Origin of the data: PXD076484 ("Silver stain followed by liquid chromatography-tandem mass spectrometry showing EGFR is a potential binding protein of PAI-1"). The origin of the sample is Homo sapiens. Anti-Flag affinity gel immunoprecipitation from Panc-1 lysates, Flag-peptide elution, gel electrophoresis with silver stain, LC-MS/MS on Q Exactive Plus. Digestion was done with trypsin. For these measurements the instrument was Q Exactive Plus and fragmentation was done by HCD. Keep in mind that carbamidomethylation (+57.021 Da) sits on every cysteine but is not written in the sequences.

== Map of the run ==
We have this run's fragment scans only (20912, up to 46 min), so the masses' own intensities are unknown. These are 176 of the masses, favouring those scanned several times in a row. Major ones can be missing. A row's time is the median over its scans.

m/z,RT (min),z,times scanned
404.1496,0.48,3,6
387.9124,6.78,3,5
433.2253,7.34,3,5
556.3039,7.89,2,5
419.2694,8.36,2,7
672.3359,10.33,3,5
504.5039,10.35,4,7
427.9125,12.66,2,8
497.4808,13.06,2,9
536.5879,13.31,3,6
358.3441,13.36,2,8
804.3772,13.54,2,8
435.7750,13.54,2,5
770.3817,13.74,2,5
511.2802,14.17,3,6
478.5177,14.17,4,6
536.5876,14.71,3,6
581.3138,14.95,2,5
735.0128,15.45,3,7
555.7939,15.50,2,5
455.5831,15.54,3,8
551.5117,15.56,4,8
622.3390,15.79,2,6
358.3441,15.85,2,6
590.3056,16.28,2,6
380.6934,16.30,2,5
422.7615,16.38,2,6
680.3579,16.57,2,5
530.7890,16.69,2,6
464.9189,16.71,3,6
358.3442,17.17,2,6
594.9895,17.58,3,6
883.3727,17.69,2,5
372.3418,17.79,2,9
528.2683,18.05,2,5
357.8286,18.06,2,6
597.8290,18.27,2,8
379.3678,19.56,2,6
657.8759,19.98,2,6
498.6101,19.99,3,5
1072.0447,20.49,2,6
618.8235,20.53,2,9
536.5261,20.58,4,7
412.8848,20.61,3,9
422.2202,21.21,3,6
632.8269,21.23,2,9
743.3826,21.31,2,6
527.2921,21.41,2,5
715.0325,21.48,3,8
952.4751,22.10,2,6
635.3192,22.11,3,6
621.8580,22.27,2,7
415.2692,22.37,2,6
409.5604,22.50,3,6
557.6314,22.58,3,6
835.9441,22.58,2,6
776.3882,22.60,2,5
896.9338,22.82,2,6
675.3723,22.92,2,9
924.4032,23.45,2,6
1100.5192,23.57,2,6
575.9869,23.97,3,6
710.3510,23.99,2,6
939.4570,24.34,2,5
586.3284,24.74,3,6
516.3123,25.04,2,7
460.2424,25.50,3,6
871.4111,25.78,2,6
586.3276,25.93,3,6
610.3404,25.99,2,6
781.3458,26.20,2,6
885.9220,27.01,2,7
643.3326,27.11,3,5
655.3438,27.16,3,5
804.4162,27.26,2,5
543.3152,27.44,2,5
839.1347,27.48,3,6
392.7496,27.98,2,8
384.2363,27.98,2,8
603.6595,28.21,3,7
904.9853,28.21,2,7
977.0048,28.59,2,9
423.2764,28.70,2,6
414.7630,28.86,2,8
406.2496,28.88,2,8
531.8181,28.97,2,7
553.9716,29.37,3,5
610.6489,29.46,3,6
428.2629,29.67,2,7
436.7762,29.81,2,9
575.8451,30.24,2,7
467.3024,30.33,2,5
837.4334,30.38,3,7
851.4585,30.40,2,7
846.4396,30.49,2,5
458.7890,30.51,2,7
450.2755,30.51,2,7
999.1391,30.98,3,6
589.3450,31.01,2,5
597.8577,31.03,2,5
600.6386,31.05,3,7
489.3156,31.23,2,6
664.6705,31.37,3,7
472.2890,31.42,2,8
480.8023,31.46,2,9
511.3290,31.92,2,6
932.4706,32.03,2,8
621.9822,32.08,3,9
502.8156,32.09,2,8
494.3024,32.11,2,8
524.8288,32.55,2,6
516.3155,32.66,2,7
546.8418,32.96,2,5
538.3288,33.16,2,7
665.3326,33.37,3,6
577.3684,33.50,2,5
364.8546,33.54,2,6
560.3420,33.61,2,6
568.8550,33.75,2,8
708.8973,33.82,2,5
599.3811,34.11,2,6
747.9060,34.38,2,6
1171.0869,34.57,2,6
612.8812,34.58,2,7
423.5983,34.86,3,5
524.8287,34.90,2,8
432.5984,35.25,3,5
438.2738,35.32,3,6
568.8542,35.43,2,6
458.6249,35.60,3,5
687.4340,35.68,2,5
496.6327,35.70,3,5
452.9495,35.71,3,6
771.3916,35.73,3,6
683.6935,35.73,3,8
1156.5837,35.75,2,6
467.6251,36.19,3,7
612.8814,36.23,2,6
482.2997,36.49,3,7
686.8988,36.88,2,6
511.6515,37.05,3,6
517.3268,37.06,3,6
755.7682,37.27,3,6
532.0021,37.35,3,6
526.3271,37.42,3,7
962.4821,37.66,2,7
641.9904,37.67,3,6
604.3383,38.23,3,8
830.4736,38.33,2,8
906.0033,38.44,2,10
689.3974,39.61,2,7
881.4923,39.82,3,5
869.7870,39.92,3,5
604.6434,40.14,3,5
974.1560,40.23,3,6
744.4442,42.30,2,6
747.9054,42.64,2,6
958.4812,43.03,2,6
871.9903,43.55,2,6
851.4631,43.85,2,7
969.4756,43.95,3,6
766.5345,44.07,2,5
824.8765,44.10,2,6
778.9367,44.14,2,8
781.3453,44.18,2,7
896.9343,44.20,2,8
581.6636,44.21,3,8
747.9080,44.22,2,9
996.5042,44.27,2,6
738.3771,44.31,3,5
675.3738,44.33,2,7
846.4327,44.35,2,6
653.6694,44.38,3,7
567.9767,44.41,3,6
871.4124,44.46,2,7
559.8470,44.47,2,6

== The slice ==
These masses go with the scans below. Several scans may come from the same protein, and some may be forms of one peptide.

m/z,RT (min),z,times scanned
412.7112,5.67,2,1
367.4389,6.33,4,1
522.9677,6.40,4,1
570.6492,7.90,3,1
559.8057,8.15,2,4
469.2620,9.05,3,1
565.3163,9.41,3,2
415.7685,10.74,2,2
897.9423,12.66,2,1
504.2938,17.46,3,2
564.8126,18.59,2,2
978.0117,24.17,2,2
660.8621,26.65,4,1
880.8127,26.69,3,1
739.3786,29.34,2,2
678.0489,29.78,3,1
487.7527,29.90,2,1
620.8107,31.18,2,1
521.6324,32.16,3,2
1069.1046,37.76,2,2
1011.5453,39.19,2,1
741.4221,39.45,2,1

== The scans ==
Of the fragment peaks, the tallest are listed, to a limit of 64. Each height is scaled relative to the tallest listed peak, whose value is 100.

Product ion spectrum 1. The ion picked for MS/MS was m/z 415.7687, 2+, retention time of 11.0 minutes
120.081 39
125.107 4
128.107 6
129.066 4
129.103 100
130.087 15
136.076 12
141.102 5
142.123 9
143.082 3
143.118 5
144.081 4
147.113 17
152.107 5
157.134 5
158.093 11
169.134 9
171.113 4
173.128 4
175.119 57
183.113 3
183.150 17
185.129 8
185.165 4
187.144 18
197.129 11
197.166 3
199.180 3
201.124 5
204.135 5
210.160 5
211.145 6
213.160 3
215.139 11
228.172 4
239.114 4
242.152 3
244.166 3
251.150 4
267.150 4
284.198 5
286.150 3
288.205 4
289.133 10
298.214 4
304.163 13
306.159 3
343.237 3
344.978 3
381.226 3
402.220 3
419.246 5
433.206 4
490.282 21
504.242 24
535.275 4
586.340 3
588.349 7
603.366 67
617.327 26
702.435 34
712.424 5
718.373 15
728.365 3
Proposed peptide: KVLAIMR - 99%
From: Zinc finger CCCH-type antiviral protein 1 (ZC3HAV1, Q7Z2W4)
Fragment assignments: 158.093 is y1-NH3, 175.119 is y1, 210.160 is b2-H2O, 211.145 is b2-NH3, 228.172 is b2, 284.198 is internal VLA, 289.133 is y2-NH3, 298.214 is internal LAI, 306.159 is y2, 402.220 is y3-NH3, 419.246 is y3, 490.282 is y4, 586.340 is y5-NH3, 603.366 is y5, 702.435 is y6

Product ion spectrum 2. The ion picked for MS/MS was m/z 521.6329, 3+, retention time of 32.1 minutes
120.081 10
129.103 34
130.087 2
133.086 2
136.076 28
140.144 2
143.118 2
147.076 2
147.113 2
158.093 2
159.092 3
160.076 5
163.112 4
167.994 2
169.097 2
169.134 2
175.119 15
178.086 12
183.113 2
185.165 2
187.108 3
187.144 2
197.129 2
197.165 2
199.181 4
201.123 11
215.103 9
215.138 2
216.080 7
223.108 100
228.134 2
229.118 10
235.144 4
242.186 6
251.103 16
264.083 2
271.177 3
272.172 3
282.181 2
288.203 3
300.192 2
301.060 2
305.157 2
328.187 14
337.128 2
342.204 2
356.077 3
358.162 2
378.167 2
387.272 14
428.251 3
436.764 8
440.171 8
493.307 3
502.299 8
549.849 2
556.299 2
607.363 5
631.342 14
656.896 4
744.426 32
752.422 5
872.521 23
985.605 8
Proposed peptide: SYVDLLKLEDVLR - 99%
From: N-alpha-acetyltransferase 15, NatA auxiliary subunit (NAA15, Q9BXJ9)
Fragment assignments: 136.076 is Y immonium, 158.093 is y1-NH3, 175.119 is y1, 187.108 is internal VD-CO, 201.123 is internal DL-CO, 215.103 is internal VD, 223.108 is a2, 229.118 is internal DL, 242.186 is internal LK, 251.103 is b2, 271.177 is y2-NH3, 288.203 is y2, 328.187 is internal VDL, 342.204 is internal DLL, 358.162 is internal LED, 378.167 is internal YVD, 387.272 is y3, 428.251 is y7-NH3 2+, 436.764 is y7 2+, 493.307 is y8 2+, 502.299 is y4, 549.849 is y9 2+, 607.363 is y10 2+, 631.342 is y5, 656.896 is y11 2+, 744.426 is y6, 872.521 is y7, 985.605 is y8

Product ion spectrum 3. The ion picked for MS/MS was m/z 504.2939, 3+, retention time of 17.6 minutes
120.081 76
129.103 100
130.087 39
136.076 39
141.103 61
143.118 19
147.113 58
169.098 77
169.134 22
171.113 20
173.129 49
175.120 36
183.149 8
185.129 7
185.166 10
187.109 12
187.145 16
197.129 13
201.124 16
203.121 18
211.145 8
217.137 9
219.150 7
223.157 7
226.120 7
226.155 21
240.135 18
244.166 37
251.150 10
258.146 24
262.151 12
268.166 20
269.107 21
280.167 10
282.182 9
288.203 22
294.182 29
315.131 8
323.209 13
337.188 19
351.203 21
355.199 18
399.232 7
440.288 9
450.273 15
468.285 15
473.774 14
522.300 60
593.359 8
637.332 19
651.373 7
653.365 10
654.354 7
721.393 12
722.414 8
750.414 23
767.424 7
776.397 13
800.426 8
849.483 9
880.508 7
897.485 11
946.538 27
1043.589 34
Proposed peptide: PAVSLPPKENALFK - 99%
From: N-alpha-acetyltransferase 15, NatA auxiliary subunit (NAA15, Q9BXJ9)
Fragment assignments: 120.081 is F immonium, 129.103 is y1-H2O, 130.087 is y1-NH3, 141.103 is a2, 143.118 is internal AV-CO, 147.113 is y1, 169.098 is b2, 171.113 is internal AV, 173.129 is internal SL-CO, 183.149 is internal LP-CO, 185.129 is internal AL, 187.109 is internal VS, 201.124 is internal SL, 211.145 is internal LP, 226.155 is internal PK, 240.135 is internal KE-H2O, 258.146 is internal KE, 268.166 is b3, 294.182 is y2, 315.131 is internal ENA, 323.209 is internal PPK, 337.188 is b4-H2O, 355.199 is b4, 440.288 is a5, 450.273 is b5-H2O, 468.285 is b5, 473.774 is y8 2+, 522.300 is y9 2+, 637.332 is internal PPKENA, 653.365 is internal PKENAL, 721.393 is y6, 849.483 is y7, 946.538 is y8, 1043.589 is y9

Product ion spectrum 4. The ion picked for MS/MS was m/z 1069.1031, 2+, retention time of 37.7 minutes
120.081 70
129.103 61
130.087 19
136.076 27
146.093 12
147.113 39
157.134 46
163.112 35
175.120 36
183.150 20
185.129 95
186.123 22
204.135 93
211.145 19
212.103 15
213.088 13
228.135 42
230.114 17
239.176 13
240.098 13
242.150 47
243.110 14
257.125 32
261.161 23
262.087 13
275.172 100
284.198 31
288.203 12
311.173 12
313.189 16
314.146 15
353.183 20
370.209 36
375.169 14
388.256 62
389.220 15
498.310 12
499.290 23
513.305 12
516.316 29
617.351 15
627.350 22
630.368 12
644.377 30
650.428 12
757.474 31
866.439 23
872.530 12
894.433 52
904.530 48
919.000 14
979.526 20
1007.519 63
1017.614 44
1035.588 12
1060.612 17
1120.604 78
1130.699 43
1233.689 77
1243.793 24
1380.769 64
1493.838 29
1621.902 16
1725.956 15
Proposed peptide: ALVQTEDHLLLFLQQLAGK - 99%
From: ER membrane protein complex subunit 1 (EMC1, Q8N766)
Fragment assignments: 120.081 is F immonium, 129.103 is y1-H2O, 130.087 is y1-NH3, 147.113 is y1, 157.134 is a2, 185.129 is b2, 186.123 is y2-H2O, 204.135 is y2, 212.103 is internal QT-H2O, 228.135 is internal VQ, 230.114 is internal QT, 242.150 is internal LQ, 257.125 is internal QQ, 261.161 is internal LF, 275.172 is y3, 284.198 is b3, 313.189 is internal QLA, 370.209 is internal LQQ, 388.256 is y4, 389.220 is internal FLQ, 499.290 is y5-NH3, 513.305 is b5, 516.316 is y5, 617.351 is b11 2+, 627.350 is y6-NH3, 644.377 is y6, 866.439 is a8, 894.433 is b8, 904.530 is y8, 919.000 is y16-NH3 2+, 979.526 is a9, 1007.519 is b9, 1017.614 is y9, 1120.604 is b10, 1130.699 is y10, 1233.689 is b11, 1243.793 is y11, 1380.769 is b12, 1493.838 is b13, 1621.902 is b14, 1725.956 is y15

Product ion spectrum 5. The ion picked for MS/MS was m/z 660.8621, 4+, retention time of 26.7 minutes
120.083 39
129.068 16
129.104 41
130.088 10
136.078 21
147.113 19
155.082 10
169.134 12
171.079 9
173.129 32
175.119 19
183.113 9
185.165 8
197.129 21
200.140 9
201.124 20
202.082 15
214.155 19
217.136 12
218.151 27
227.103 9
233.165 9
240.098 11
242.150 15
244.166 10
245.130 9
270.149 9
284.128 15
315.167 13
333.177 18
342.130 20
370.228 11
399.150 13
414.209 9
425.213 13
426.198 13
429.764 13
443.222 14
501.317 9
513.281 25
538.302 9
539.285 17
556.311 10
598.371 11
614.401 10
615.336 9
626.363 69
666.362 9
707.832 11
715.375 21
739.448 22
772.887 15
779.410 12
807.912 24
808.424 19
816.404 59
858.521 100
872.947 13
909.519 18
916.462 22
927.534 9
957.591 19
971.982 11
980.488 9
Proposed peptide: GRAEVLISTVGPEDCVVPFLTRPK - 99%
From: Methionine--tRNA ligase, cytoplasmic (MARS1, P56192)
Fragment assignments: 120.083 is F immonium, 130.088 is y1-NH3, 147.113 is y1, 244.166 is y2, 342.130 is internal PED, 370.228 is b7 2+, 399.150 is internal GPED, 414.209 is b4, 429.764 is y7 2+, 501.317 is y4, 513.281 is b5, 598.371 is a6, 614.401 is y5, 626.363 is b6, 666.362 is y11 2+, 739.448 is b7, 779.410 is y13 2+, 858.521 is y7, 909.519 is b9-H2O, 927.534 is b9, 957.591 is y8

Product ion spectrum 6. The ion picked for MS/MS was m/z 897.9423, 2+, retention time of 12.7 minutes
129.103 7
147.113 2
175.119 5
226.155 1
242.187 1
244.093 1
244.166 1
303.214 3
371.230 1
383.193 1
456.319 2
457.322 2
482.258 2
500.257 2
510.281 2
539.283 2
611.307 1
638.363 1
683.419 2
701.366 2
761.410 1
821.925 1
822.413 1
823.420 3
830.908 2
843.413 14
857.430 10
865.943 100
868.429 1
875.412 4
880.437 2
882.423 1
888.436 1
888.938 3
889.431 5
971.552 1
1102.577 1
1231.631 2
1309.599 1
Proposed peptide: R[+28.0313]GGPGGPPGPLMEQM[+15.9949]GGR - 35%
From: RNA-binding protein EWS (EWSR1, Q01844), if the peptide is right
Fragment assignments: 175.119 is y1, 500.257 is y5-CH4SO, 510.281 is b6, 761.410 is b9, 865.943 is precursor-CH4SO 2+, 888.938 is precursor-H2O 2+, 889.431 is precursor-NH3 2+, 971.552 is b11, 1102.577 is b12, 1231.631 is b13

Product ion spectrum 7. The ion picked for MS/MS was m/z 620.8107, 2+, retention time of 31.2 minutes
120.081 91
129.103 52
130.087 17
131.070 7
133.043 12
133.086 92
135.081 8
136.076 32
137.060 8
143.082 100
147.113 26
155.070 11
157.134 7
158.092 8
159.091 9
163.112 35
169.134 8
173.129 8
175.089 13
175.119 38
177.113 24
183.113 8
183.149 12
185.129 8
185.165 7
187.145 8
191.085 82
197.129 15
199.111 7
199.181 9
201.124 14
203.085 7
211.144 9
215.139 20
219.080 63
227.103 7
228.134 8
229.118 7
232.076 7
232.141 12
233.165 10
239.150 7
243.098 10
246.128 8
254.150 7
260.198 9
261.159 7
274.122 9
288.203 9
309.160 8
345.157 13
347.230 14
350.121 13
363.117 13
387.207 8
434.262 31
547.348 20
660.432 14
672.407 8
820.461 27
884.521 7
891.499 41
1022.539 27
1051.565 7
Proposed peptide: SMMACLLSSLK - 99%
From: Protein O-GlcNAcase (OGA, O60502)
Fragment assignments: 129.103 is y1-H2O, 130.087 is y1-NH3, 133.043 is C(cam) immonium, 147.113 is y1, 191.085 is a2, 219.080 is b2, 260.198 is y2, 345.157 is internal ACL, 347.230 is y3, 350.121 is b3, 363.117 is internal MAC, 387.207 is internal CLL, 434.262 is y4, 547.348 is y5, 660.432 is y6, 820.461 is y7, 891.499 is y8, 1022.539 is y9

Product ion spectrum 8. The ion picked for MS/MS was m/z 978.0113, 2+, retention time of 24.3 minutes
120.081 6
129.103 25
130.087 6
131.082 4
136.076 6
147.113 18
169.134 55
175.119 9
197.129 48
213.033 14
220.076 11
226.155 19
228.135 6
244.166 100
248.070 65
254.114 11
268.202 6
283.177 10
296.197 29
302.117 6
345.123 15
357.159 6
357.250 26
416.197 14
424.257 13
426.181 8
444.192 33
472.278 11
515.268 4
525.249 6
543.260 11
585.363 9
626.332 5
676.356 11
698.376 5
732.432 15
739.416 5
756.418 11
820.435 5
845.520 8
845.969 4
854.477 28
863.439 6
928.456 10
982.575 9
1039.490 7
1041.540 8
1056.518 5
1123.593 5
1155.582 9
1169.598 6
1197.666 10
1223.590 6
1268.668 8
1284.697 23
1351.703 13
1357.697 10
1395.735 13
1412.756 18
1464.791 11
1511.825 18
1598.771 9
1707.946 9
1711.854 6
Proposed peptide: SCPVVQSSQHLFLDLPK - 99%
From: Methionine--tRNA ligase, cytoplasmic (MARS1, P56192)
Fragment assignments: 120.081 is F immonium, 129.103 is y1-H2O, 130.087 is y1-NH3, 147.113 is y1, 169.134 is internal PV-CO, 197.129 is internal PV, 220.076 is a2, 226.155 is y2-H2O, 228.135 is internal VQ, 244.166 is y2, 248.070 is b2, 296.197 is internal PVV, 345.123 is b3, 357.159 is internal CPV, 357.250 is y3, 416.197 is a4, 424.257 is internal PVVQ, 426.181 is b4-H2O, 444.192 is b4, 472.278 is y4, 515.268 is a5, 525.249 is b5-H2O, 543.260 is b5, 585.363 is y5, 698.376 is y12-NH3 2+, 732.432 is y6, 756.418 is y13 2+, 845.520 is y7, 845.969 is y15-NH3 2+, 854.477 is y15 2+, 982.575 is y8, 1197.666 is y10, 1223.590 is b11, 1284.697 is y11, 1395.735 is y12-NH3, 1412.756 is y12, 1511.825 is y13, 1598.771 is b14, 1707.946 is y15, 1711.854 is b15

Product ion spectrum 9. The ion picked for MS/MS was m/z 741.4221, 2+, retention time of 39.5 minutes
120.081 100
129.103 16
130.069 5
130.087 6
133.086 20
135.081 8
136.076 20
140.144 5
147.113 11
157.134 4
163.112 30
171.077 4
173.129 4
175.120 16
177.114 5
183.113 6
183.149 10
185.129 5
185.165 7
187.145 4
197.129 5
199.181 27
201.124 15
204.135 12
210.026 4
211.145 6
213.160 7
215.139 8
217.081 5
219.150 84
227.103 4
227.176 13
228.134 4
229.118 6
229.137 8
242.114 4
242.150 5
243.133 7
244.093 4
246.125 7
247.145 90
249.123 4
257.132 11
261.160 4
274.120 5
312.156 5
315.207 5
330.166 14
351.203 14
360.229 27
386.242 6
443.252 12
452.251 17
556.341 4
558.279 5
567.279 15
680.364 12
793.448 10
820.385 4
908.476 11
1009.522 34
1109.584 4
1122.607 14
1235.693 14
Proposed peptide: FVLITDILDTFGK - 90%
From: VPS35 endosomal protein-sorting factor-like (VPS35L, Q7Z3J2)
Fragment assignments: 120.081 is F immonium, 129.103 is y1-H2O, 130.087 is y1-NH3, 147.113 is y1, 185.165 is internal VL-CO, 187.145 is internal IT-CO, 197.129 is internal IT-H2O, 199.181 is internal LI-CO, 201.124 is internal DI-CO, 204.135 is y2, 213.160 is internal VL, 215.139 is internal IT, 217.081 is internal TD, 219.150 is a2, 227.176 is internal LI, 229.118 is internal DI, 229.137 is b2-H2O, 247.145 is b2, 249.123 is internal TF, 312.156 is internal ITD-H2O, 330.166 is internal ITD, 351.203 is y3, 360.229 is b3, 443.252 is internal LITD, 452.251 is y4, 567.279 is y5, 680.364 is y6, 793.448 is y7, 908.476 is y8, 1009.522 is y9, 1122.607 is y10, 1235.693 is y11

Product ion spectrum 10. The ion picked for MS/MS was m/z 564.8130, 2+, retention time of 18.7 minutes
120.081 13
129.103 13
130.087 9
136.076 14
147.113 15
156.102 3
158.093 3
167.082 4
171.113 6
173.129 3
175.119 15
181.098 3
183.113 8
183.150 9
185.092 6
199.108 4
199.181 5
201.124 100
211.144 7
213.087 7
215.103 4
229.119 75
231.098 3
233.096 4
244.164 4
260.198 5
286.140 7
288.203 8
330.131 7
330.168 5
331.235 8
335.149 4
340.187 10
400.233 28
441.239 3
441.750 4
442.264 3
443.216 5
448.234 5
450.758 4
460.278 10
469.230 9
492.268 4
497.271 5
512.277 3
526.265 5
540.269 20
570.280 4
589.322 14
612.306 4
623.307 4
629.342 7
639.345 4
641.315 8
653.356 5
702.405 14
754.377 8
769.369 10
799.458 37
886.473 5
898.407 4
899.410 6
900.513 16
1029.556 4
Proposed peptide: VETPLEEAIK - 99%
From: N-alpha-acetyltransferase 15, NatA auxiliary subunit (NAA15, Q9BXJ9)
Fragment assignments: 129.103 is y1-H2O, 130.087 is y1-NH3, 147.113 is y1, 171.113 is internal TP-CO, 181.098 is internal TP-H2O, 183.150 is internal PL-CO, 199.108 is internal TP, 201.124 is a2, 211.144 is internal PL, 213.087 is internal ET-H2O, 229.119 is b2, 231.098 is internal ET, 260.198 is y2, 330.131 is internal EEA, 330.168 is b3, 331.235 is y3, 340.187 is internal PLE, 400.233 is y7 2+, 441.239 is internal ETPL, 441.750 is y8-H2O 2+, 442.264 is y4-H2O, 443.216 is internal LEEA, 450.758 is y8 2+, 460.278 is y4, 469.230 is internal PLEE, 540.269 is internal PLEEA, 589.322 is y5, 653.356 is internal PLEEAI, 702.405 is y6, 799.458 is y7, 900.513 is y8, 1029.556 is y9

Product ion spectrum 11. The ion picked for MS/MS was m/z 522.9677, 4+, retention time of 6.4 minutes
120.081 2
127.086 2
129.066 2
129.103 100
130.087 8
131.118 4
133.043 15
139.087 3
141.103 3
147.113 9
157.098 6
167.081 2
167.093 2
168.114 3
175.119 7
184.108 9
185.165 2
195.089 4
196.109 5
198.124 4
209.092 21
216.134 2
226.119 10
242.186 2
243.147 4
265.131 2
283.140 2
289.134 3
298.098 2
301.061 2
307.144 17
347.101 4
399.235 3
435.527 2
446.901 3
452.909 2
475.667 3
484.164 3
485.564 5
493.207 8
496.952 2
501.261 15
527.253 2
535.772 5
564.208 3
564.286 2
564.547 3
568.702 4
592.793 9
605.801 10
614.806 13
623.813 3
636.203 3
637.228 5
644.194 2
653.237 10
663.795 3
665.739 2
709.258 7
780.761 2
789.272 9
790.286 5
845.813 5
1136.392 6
Proposed peptide: NKGVLCSGHGECHCGECK - 99%
From: Integrin beta-5 (ITGB5, P18084)
Fragment assignments: 129.103 is y1-H2O, 130.087 is y1-NH3, 133.043 is C(cam) immonium, 147.113 is y1, 226.119 is b2-NH3, 243.147 is b2, 283.140 is b3-NH3, 289.134 is y2-H2O, 307.144 is y2, 347.101 is internal GEC, 399.235 is b4, 475.667 is y7 2+, 484.164 is internal HGEC, 493.207 is y4, 564.208 is y14 3+, 564.547 is y14 3+ iso1, 568.702 is y9 2+, 637.228 is y10 2+, 653.237 is y5, 665.739 is y11 2+, 709.258 is y12 2+, 780.761 is y13-NH3 2+, 789.272 is y13 2+, 845.813 is y14 2+, 1136.392 is y9

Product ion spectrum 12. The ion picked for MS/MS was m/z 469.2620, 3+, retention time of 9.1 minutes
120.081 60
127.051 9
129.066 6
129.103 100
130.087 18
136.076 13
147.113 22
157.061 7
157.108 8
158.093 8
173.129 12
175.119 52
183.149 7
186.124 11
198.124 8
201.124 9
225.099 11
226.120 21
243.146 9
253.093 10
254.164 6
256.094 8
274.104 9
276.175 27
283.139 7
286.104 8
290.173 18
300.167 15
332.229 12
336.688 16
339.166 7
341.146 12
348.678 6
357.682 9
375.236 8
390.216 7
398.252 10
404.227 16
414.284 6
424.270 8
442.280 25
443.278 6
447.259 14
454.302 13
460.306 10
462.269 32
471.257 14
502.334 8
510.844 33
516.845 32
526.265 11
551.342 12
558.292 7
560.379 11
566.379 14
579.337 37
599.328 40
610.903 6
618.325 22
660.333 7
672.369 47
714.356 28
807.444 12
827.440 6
Proposed peptide: RALTHIDHSLSR - 99%
From: Methionine--tRNA ligase, cytoplasmic (MARS1, P56192)
Fragment assignments: 157.108 is y1-H2O, 158.093 is y1-NH3, 175.119 is y1, 290.173 is b5 2+, 300.167 is y5 2+, 348.678 is y6-H2O 2+, 357.682 is y6 2+, 375.236 is y3, 404.227 is b7 2+, 414.284 is a4, 424.270 is b4-H2O, 442.280 is b4, 462.269 is y4, 551.342 is a5, 579.337 is b5, 599.328 is y5, 714.356 is y6, 807.444 is b7, 827.440 is y7

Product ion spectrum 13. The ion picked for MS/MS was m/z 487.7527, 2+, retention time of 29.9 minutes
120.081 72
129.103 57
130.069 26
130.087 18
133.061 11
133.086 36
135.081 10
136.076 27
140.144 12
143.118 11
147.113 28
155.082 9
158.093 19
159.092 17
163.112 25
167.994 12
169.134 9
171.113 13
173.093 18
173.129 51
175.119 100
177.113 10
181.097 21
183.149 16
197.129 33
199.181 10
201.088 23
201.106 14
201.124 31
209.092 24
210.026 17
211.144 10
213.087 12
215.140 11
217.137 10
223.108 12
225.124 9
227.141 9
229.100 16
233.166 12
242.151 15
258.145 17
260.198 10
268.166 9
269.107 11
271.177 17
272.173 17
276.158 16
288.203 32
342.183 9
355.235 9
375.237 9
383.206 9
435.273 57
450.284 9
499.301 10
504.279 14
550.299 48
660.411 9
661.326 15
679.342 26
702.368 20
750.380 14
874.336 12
Proposed peptide: [-17.0265]-QLAEDFLR - 99%
From: Probable ATP-dependent RNA helicase DDX17 (DDX17, Q92841)
Fragment assignments: 120.081 is F immonium, 158.093 is y1-NH3, 175.119 is y1, 197.129 is a2, 225.124 is b2, 268.166 is a3, 271.177 is y2-NH3, 288.203 is y2, 435.273 is y3, 550.299 is y4, 661.326 is y5-H2O, 679.342 is y5, 750.380 is y6

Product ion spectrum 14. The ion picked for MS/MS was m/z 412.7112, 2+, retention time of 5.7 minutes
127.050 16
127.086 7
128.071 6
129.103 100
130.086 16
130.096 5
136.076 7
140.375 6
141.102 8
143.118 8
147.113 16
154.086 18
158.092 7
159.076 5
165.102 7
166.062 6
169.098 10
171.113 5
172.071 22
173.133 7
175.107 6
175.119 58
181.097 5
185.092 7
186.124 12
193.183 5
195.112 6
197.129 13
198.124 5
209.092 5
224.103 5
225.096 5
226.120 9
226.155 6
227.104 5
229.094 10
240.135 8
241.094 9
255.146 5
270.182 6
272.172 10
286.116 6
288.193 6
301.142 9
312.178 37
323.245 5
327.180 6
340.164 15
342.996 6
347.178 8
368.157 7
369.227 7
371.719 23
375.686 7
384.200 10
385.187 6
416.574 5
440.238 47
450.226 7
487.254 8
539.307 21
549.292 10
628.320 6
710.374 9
Proposed peptide: GGGNVQHR - 99%
From: RNA-binding protein EWS (EWSR1, Q01844)
Fragment assignments: 158.092 is y1-NH3, 172.071 is b3, 175.119 is y1, 229.094 is internal GGN, 286.116 is b4, 312.178 is y2, 327.180 is y5 2+, 347.178 is y6-NH3 2+, 368.157 is b5-NH3, 375.686 is y7-NH3 2+, 384.200 is y7 2+, 385.187 is b5, 440.238 is y3, 539.307 is y4, 710.374 is y6

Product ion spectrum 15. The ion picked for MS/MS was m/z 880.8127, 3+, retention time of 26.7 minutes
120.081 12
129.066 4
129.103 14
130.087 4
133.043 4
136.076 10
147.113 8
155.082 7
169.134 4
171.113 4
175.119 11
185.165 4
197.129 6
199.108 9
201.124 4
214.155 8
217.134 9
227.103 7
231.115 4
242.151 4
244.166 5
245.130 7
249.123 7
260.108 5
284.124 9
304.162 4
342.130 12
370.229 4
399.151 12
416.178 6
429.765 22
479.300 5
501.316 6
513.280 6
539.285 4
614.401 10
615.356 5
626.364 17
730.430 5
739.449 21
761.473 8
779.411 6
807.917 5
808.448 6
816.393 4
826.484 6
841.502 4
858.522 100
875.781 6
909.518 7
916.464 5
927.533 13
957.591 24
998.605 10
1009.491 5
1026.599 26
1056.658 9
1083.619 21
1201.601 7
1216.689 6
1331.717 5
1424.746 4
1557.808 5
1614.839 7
The same neutral mass as scan 5, in a different charge state and at about the same time. The peaks in common include scan 5's y1, y2, y4, y5, y7, y7 2+, y8 and y13 2+.
Proposed peptide: GRAEVLISTVGPEDCVVPFLTRPK - 99%
From: Methionine--tRNA ligase, cytoplasmic (MARS1, P56192)
Fragment assignments: 120.081 is F immonium, 129.103 is y1-H2O, 130.087 is y1-NH3, 133.043 is C(cam) immonium, 147.113 is y1, 155.082 is internal GP, 169.134 is internal VP-CO, 197.129 is internal VP, 199.108 is internal PE-CO, 201.124 is internal IS, 217.134 is internal PF-CO, 227.103 is internal PE, 244.166 is y2, 245.130 is internal PF, 260.108 is internal CV, 284.124 is internal GPE, 342.130 is internal PED, 370.229 is b7 2+, 399.151 is internal GPED, 429.765 is y7 2+, 479.300 is y8 2+, 501.316 is y4, 513.280 is b5, 614.401 is y5, 626.364 is b6, 739.449 is b7, 761.473 is y6, 779.411 is y13 2+, 807.917 is y14 2+, 826.484 is b8, 841.502 is y7-NH3, 858.522 is y7, 909.518 is b9-H2O, 927.533 is b9, 957.591 is y8, 998.605 is a10, 1026.599 is b10, 1056.658 is y9, 1083.619 is b11, 1216.689 is y10, 1331.717 is y11, 1424.746 is b14, 1557.808 is y13, 1614.839 is y14

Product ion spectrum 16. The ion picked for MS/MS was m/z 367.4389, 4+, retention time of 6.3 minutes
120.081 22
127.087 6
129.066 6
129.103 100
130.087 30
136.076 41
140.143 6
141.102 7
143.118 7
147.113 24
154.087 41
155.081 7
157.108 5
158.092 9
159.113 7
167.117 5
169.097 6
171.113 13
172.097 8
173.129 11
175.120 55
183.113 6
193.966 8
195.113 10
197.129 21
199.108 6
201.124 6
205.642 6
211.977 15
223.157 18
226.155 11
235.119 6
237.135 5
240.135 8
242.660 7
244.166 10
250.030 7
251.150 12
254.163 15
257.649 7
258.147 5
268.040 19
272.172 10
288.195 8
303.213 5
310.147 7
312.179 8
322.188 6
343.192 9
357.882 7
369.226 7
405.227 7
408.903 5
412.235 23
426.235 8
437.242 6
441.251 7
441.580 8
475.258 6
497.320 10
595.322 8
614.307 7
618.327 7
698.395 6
Proposed peptide: HIAM[+15.9949]HYSNPRPK - 99%
From: RNA-binding protein 5 (RBM5, P52756)
Fragment assignments: 129.103 is y1-H2O, 130.087 is y1-NH3, 136.076 is Y immonium, 147.113 is y1, 223.157 is a2, 226.155 is y2-H2O, 244.166 is y2, 251.150 is b2, 322.188 is b3, 405.227 is b4-CH4SO, 497.320 is y4, 698.395 is y6

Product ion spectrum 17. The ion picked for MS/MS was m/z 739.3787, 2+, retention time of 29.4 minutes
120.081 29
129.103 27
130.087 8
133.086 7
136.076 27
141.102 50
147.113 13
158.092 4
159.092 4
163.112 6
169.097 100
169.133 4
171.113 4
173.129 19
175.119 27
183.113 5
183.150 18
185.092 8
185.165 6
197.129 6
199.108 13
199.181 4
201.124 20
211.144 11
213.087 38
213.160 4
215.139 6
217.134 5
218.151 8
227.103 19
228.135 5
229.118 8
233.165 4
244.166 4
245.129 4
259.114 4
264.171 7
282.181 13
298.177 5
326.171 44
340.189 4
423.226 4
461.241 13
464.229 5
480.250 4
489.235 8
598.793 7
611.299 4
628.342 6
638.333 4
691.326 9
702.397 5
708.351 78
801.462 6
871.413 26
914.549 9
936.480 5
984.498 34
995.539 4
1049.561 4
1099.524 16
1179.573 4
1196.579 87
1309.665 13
Proposed peptide: APLPDLYPFGTMR - 99%
From: Probable ATP-dependent RNA helicase DDX17 (DDX17, Q92841)
Fragment assignments: 120.081 is F immonium, 136.076 is Y immonium, 141.102 is a2, 158.092 is y1-NH3, 169.097 is b2, 175.119 is y1, 183.150 is internal PL-CO, 185.092 is internal PD-CO, 201.124 is internal DL-CO, 211.144 is internal PL, 213.087 is internal PD, 217.134 is internal PF-CO, 229.118 is internal DL, 245.129 is internal PF, 264.171 is b3-H2O, 282.181 is b3, 326.171 is internal LPD, 423.226 is internal PLPD, 464.229 is y4, 489.235 is internal PDLY, 598.793 is y10 2+, 611.299 is y5, 691.326 is y6-NH3, 708.351 is y6, 871.413 is y7, 984.498 is y8, 1099.524 is y9, 1196.579 is y10, 1309.665 is y11

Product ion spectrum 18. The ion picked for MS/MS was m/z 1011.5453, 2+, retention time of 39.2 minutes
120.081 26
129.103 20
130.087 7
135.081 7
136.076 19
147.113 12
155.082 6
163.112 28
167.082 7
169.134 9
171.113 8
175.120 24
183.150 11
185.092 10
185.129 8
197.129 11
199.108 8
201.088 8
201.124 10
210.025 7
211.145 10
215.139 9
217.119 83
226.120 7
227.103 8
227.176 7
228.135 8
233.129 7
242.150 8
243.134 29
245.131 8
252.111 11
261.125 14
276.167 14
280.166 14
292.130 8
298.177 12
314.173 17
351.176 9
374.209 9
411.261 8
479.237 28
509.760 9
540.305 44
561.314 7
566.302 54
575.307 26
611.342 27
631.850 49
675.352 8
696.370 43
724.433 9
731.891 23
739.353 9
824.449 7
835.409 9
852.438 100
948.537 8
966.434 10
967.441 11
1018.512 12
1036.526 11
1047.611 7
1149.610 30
Proposed peptide: NHVQPYIPSILEALMVPT - 99%
From: Protein Niban 2 (NIBAN2, Q96TA1)
Fragment assignments: 136.076 is Y immonium, 167.082 is internal PS-H2O, 169.134 is internal VP-CO, 183.150 is internal IP-CO, 185.092 is internal PS, 185.129 is internal AL, 197.129 is internal VP, 199.108 is y2-H2O, 201.088 is internal EA, 201.124 is internal SI, 211.145 is internal IP, 215.139 is internal LE-CO, 217.119 is y2, 226.120 is internal QP, 227.176 is internal IL, 228.135 is internal VQ, 233.129 is internal PY-CO, 243.134 is internal LE, 245.131 is internal LM, 252.111 is b2, 261.125 is internal PY, 298.177 is y3-H2O, 314.173 is internal LEA, 351.176 is b3, 374.209 is internal PYI, 411.261 is internal IPSI, 479.237 is b4, 509.760 is b9-H2O 2+, 540.305 is internal PSILE, 566.302 is b10-H2O 2+, 575.307 is b10 2+, 611.342 is internal PSILEA, 631.850 is b11 2+, 696.370 is b12 2+, 731.891 is b13 2+, 739.353 is b6, 824.449 is a7, 835.409 is b7-NH3, 852.438 is b7, 1018.512 is b9-H2O, 1036.526 is b9, 1149.610 is b10

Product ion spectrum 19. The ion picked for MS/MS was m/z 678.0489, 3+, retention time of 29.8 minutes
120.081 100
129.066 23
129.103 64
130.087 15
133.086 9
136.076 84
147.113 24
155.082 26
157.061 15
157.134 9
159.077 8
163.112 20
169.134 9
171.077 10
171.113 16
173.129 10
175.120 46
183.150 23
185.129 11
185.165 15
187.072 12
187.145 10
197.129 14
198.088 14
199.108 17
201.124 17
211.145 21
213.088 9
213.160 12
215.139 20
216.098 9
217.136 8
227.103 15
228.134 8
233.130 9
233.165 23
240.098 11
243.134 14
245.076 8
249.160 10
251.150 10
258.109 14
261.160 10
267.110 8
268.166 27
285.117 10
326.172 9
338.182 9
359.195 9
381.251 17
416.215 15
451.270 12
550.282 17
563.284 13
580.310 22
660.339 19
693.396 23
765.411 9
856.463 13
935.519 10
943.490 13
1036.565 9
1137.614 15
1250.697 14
Proposed peptide: GASSPGILVLTTGLSKPFMR - 90%
From: Isoform 1 of Rho guanine nucleotide exchange factor 7 (ARHGEF7, Q14155-1) (or a close relative)
Fragment assignments: 120.081 is F immonium, 129.066 is b2, 175.120 is y1, 198.088 is b3-H2O, 216.098 is b3, 268.166 is internal PGI, 285.117 is b4-H2O, 359.195 is internal TGLS, 381.251 is internal PGIL, 550.282 is y4, 765.411 is y6, 935.519 is y8, 1036.565 is y9, 1137.614 is y10, 1250.697 is y11

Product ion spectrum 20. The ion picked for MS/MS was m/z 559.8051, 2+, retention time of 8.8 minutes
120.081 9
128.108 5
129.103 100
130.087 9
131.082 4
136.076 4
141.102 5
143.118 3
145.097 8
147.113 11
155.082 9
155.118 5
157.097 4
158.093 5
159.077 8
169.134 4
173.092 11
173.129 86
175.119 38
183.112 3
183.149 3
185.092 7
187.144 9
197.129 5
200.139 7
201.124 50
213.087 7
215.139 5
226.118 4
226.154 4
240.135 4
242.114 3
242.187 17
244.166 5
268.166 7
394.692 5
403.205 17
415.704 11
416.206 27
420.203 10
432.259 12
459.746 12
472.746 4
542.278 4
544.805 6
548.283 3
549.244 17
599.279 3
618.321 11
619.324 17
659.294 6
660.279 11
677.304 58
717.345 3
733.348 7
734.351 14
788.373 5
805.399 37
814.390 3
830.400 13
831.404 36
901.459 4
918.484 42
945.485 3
Proposed peptide: TVLKQEMNR - 99%
From: N-alpha-acetyltransferase 15, NatA auxiliary subunit (NAA15, Q9BXJ9)
Fragment assignments: 158.093 is y1-NH3, 173.129 is a2, 175.119 is y1, 183.112 is b2-H2O, 201.124 is b2, 242.187 is internal LK, 394.692 is y6-NH3 2+, 403.205 is y6 2+, 420.203 is y3, 459.746 is y7 2+, 472.746 is b8 2+, 549.244 is y4, 659.294 is y5-H2O, 660.279 is y5-NH3, 677.304 is y5, 788.373 is y6-NH3, 805.399 is y6, 901.459 is y7-NH3, 918.484 is y7

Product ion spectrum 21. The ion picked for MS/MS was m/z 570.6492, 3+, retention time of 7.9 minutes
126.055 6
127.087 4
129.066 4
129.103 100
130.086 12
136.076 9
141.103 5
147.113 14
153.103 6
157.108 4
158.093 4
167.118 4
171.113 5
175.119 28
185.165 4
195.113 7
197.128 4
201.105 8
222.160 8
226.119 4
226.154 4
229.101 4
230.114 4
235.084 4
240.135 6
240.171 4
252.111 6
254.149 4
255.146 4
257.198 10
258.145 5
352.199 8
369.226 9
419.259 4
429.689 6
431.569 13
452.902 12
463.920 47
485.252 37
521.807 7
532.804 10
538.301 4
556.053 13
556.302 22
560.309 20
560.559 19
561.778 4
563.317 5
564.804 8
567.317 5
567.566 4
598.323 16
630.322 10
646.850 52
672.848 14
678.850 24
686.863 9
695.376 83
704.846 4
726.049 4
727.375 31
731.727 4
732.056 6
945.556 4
Proposed peptide: KKPPMNSM[+15.9949]R[+28.0313]GGLPPR - 35%
From: RNA-binding protein EWS (EWSR1, Q01844), if the peptide is right
Fragment assignments: 129.103 is b2 2+, 157.108 is y1-H2O, 158.093 is y1-NH3, 175.119 is y1, 226.154 is b4 2+, 240.171 is b2-NH3, 255.146 is y2-NH3, 257.198 is b2, 352.199 is y3-NH3, 369.226 is y3, 452.902 is y12 3+, 485.252 is y13 3+, 532.804 is y10-CH4SO 2+, 564.804 is y10 2+, 598.323 is y11-CH4SO 2+, 630.322 is y11 2+, 646.850 is y12-CH4SO 2+, 678.850 is y12 2+, 695.376 is y13-CH4SO 2+, 727.375 is y13 2+

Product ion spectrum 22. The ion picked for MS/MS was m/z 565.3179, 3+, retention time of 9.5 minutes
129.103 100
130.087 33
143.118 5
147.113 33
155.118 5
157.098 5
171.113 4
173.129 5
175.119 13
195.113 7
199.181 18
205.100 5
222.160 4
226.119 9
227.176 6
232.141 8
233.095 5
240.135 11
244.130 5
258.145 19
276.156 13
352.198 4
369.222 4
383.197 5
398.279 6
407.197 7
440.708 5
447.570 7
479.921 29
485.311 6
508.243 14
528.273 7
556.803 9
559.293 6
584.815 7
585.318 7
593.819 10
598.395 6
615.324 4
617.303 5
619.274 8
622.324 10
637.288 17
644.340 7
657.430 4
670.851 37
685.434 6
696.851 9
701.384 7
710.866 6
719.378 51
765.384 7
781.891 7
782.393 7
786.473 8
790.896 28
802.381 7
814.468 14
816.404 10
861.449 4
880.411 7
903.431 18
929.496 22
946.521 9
Proposed peptide: KKPPMNSMR[+28.0313]GGLPPR - 35%
From: RNA-binding protein EWS (EWSR1, Q01844), if the peptide is right
Fragment assignments: 129.103 is b2 2+, 175.119 is y1, 352.198 is y3-NH3, 369.222 is y3, 447.570 is y12 3+, 479.921 is y13 3+, 556.803 is y10 2+, 622.324 is y11 2+, 670.851 is y12 2+, 710.866 is y13-NH3 2+, 719.378 is y13 2+

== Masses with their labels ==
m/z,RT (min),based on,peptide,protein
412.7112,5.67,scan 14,GGGNVQHR,EWSR1
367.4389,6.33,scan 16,HIAM[+15.9949]HYSNPRPK,RBM5
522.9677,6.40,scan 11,NKGVLCSGHGECHCGECK,ITGB5
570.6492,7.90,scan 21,KKPPMNSM[+15.9949]R[+28.0313]GGLPPR (only a guess),"EWSR1, if the peptide is right"
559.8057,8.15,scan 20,TVLKQEMNR,NAA15
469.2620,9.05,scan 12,RALTHIDHSLSR,MARS1
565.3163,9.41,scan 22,KKPPMNSMR[+28.0313]GGLPPR (only a guess),"EWSR1, if the peptide is right"
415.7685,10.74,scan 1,KVLAIMR,ZC3HAV1
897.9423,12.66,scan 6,R[+28.0313]GGPGGPPGPLMEQM[+15.9949]GGR (only a guess),"EWSR1, if the peptide is right"
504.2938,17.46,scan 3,PAVSLPPKENALFK,NAA15
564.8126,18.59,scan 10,VETPLEEAIK,NAA15
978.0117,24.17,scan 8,SCPVVQSSQHLFLDLPK,MARS1
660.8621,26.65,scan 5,GRAEVLISTVGPEDCVVPFLTRPK,MARS1
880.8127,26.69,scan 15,GRAEVLISTVGPEDCVVPFLTRPK,MARS1
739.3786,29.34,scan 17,APLPDLYPFGTMR,DDX17
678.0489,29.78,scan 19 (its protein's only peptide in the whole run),GASSPGILVLTTGLSKPFMR,ARHGEF7 (or a close relative) (rests on one peptide)
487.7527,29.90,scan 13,[-17.0265]-QLAEDFLR,DDX17
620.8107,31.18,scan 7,SMMACLLSSLK,OGA
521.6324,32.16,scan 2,SYVDLLKLEDVLR,NAA15
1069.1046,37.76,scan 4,ALVQTEDHLLLFLQQLAGK,EMC1
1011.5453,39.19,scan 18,NHVQPYIPSILEALMVPT,NIBAN2
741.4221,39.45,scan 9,FVLITDILDTFGK,VPS35L

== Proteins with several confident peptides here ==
- Scans 2, 3, 10 and 20: 4 peptides of N-alpha-acetyltransferase 15, NatA auxiliary subunit (NAA15, Q9BXJ9). These scans cover residues 2-15, 537-549, 650-659 and 732-740 of its 866 residues.
- Scans 5, 8, 12 and 15: 3 peptides of Methionine--tRNA ligase, cytoplasmic (MARS1, P56192). These scans cover residues 24-47, 119-130 and 440-456 of its 900 residues.
- Scans 13 and 17: 2 peptides of Probable ATP-dependent RNA helicase DDX17 (DDX17, Q92841). These scans cover residues 69-81 and 365-372 of its 729 residues.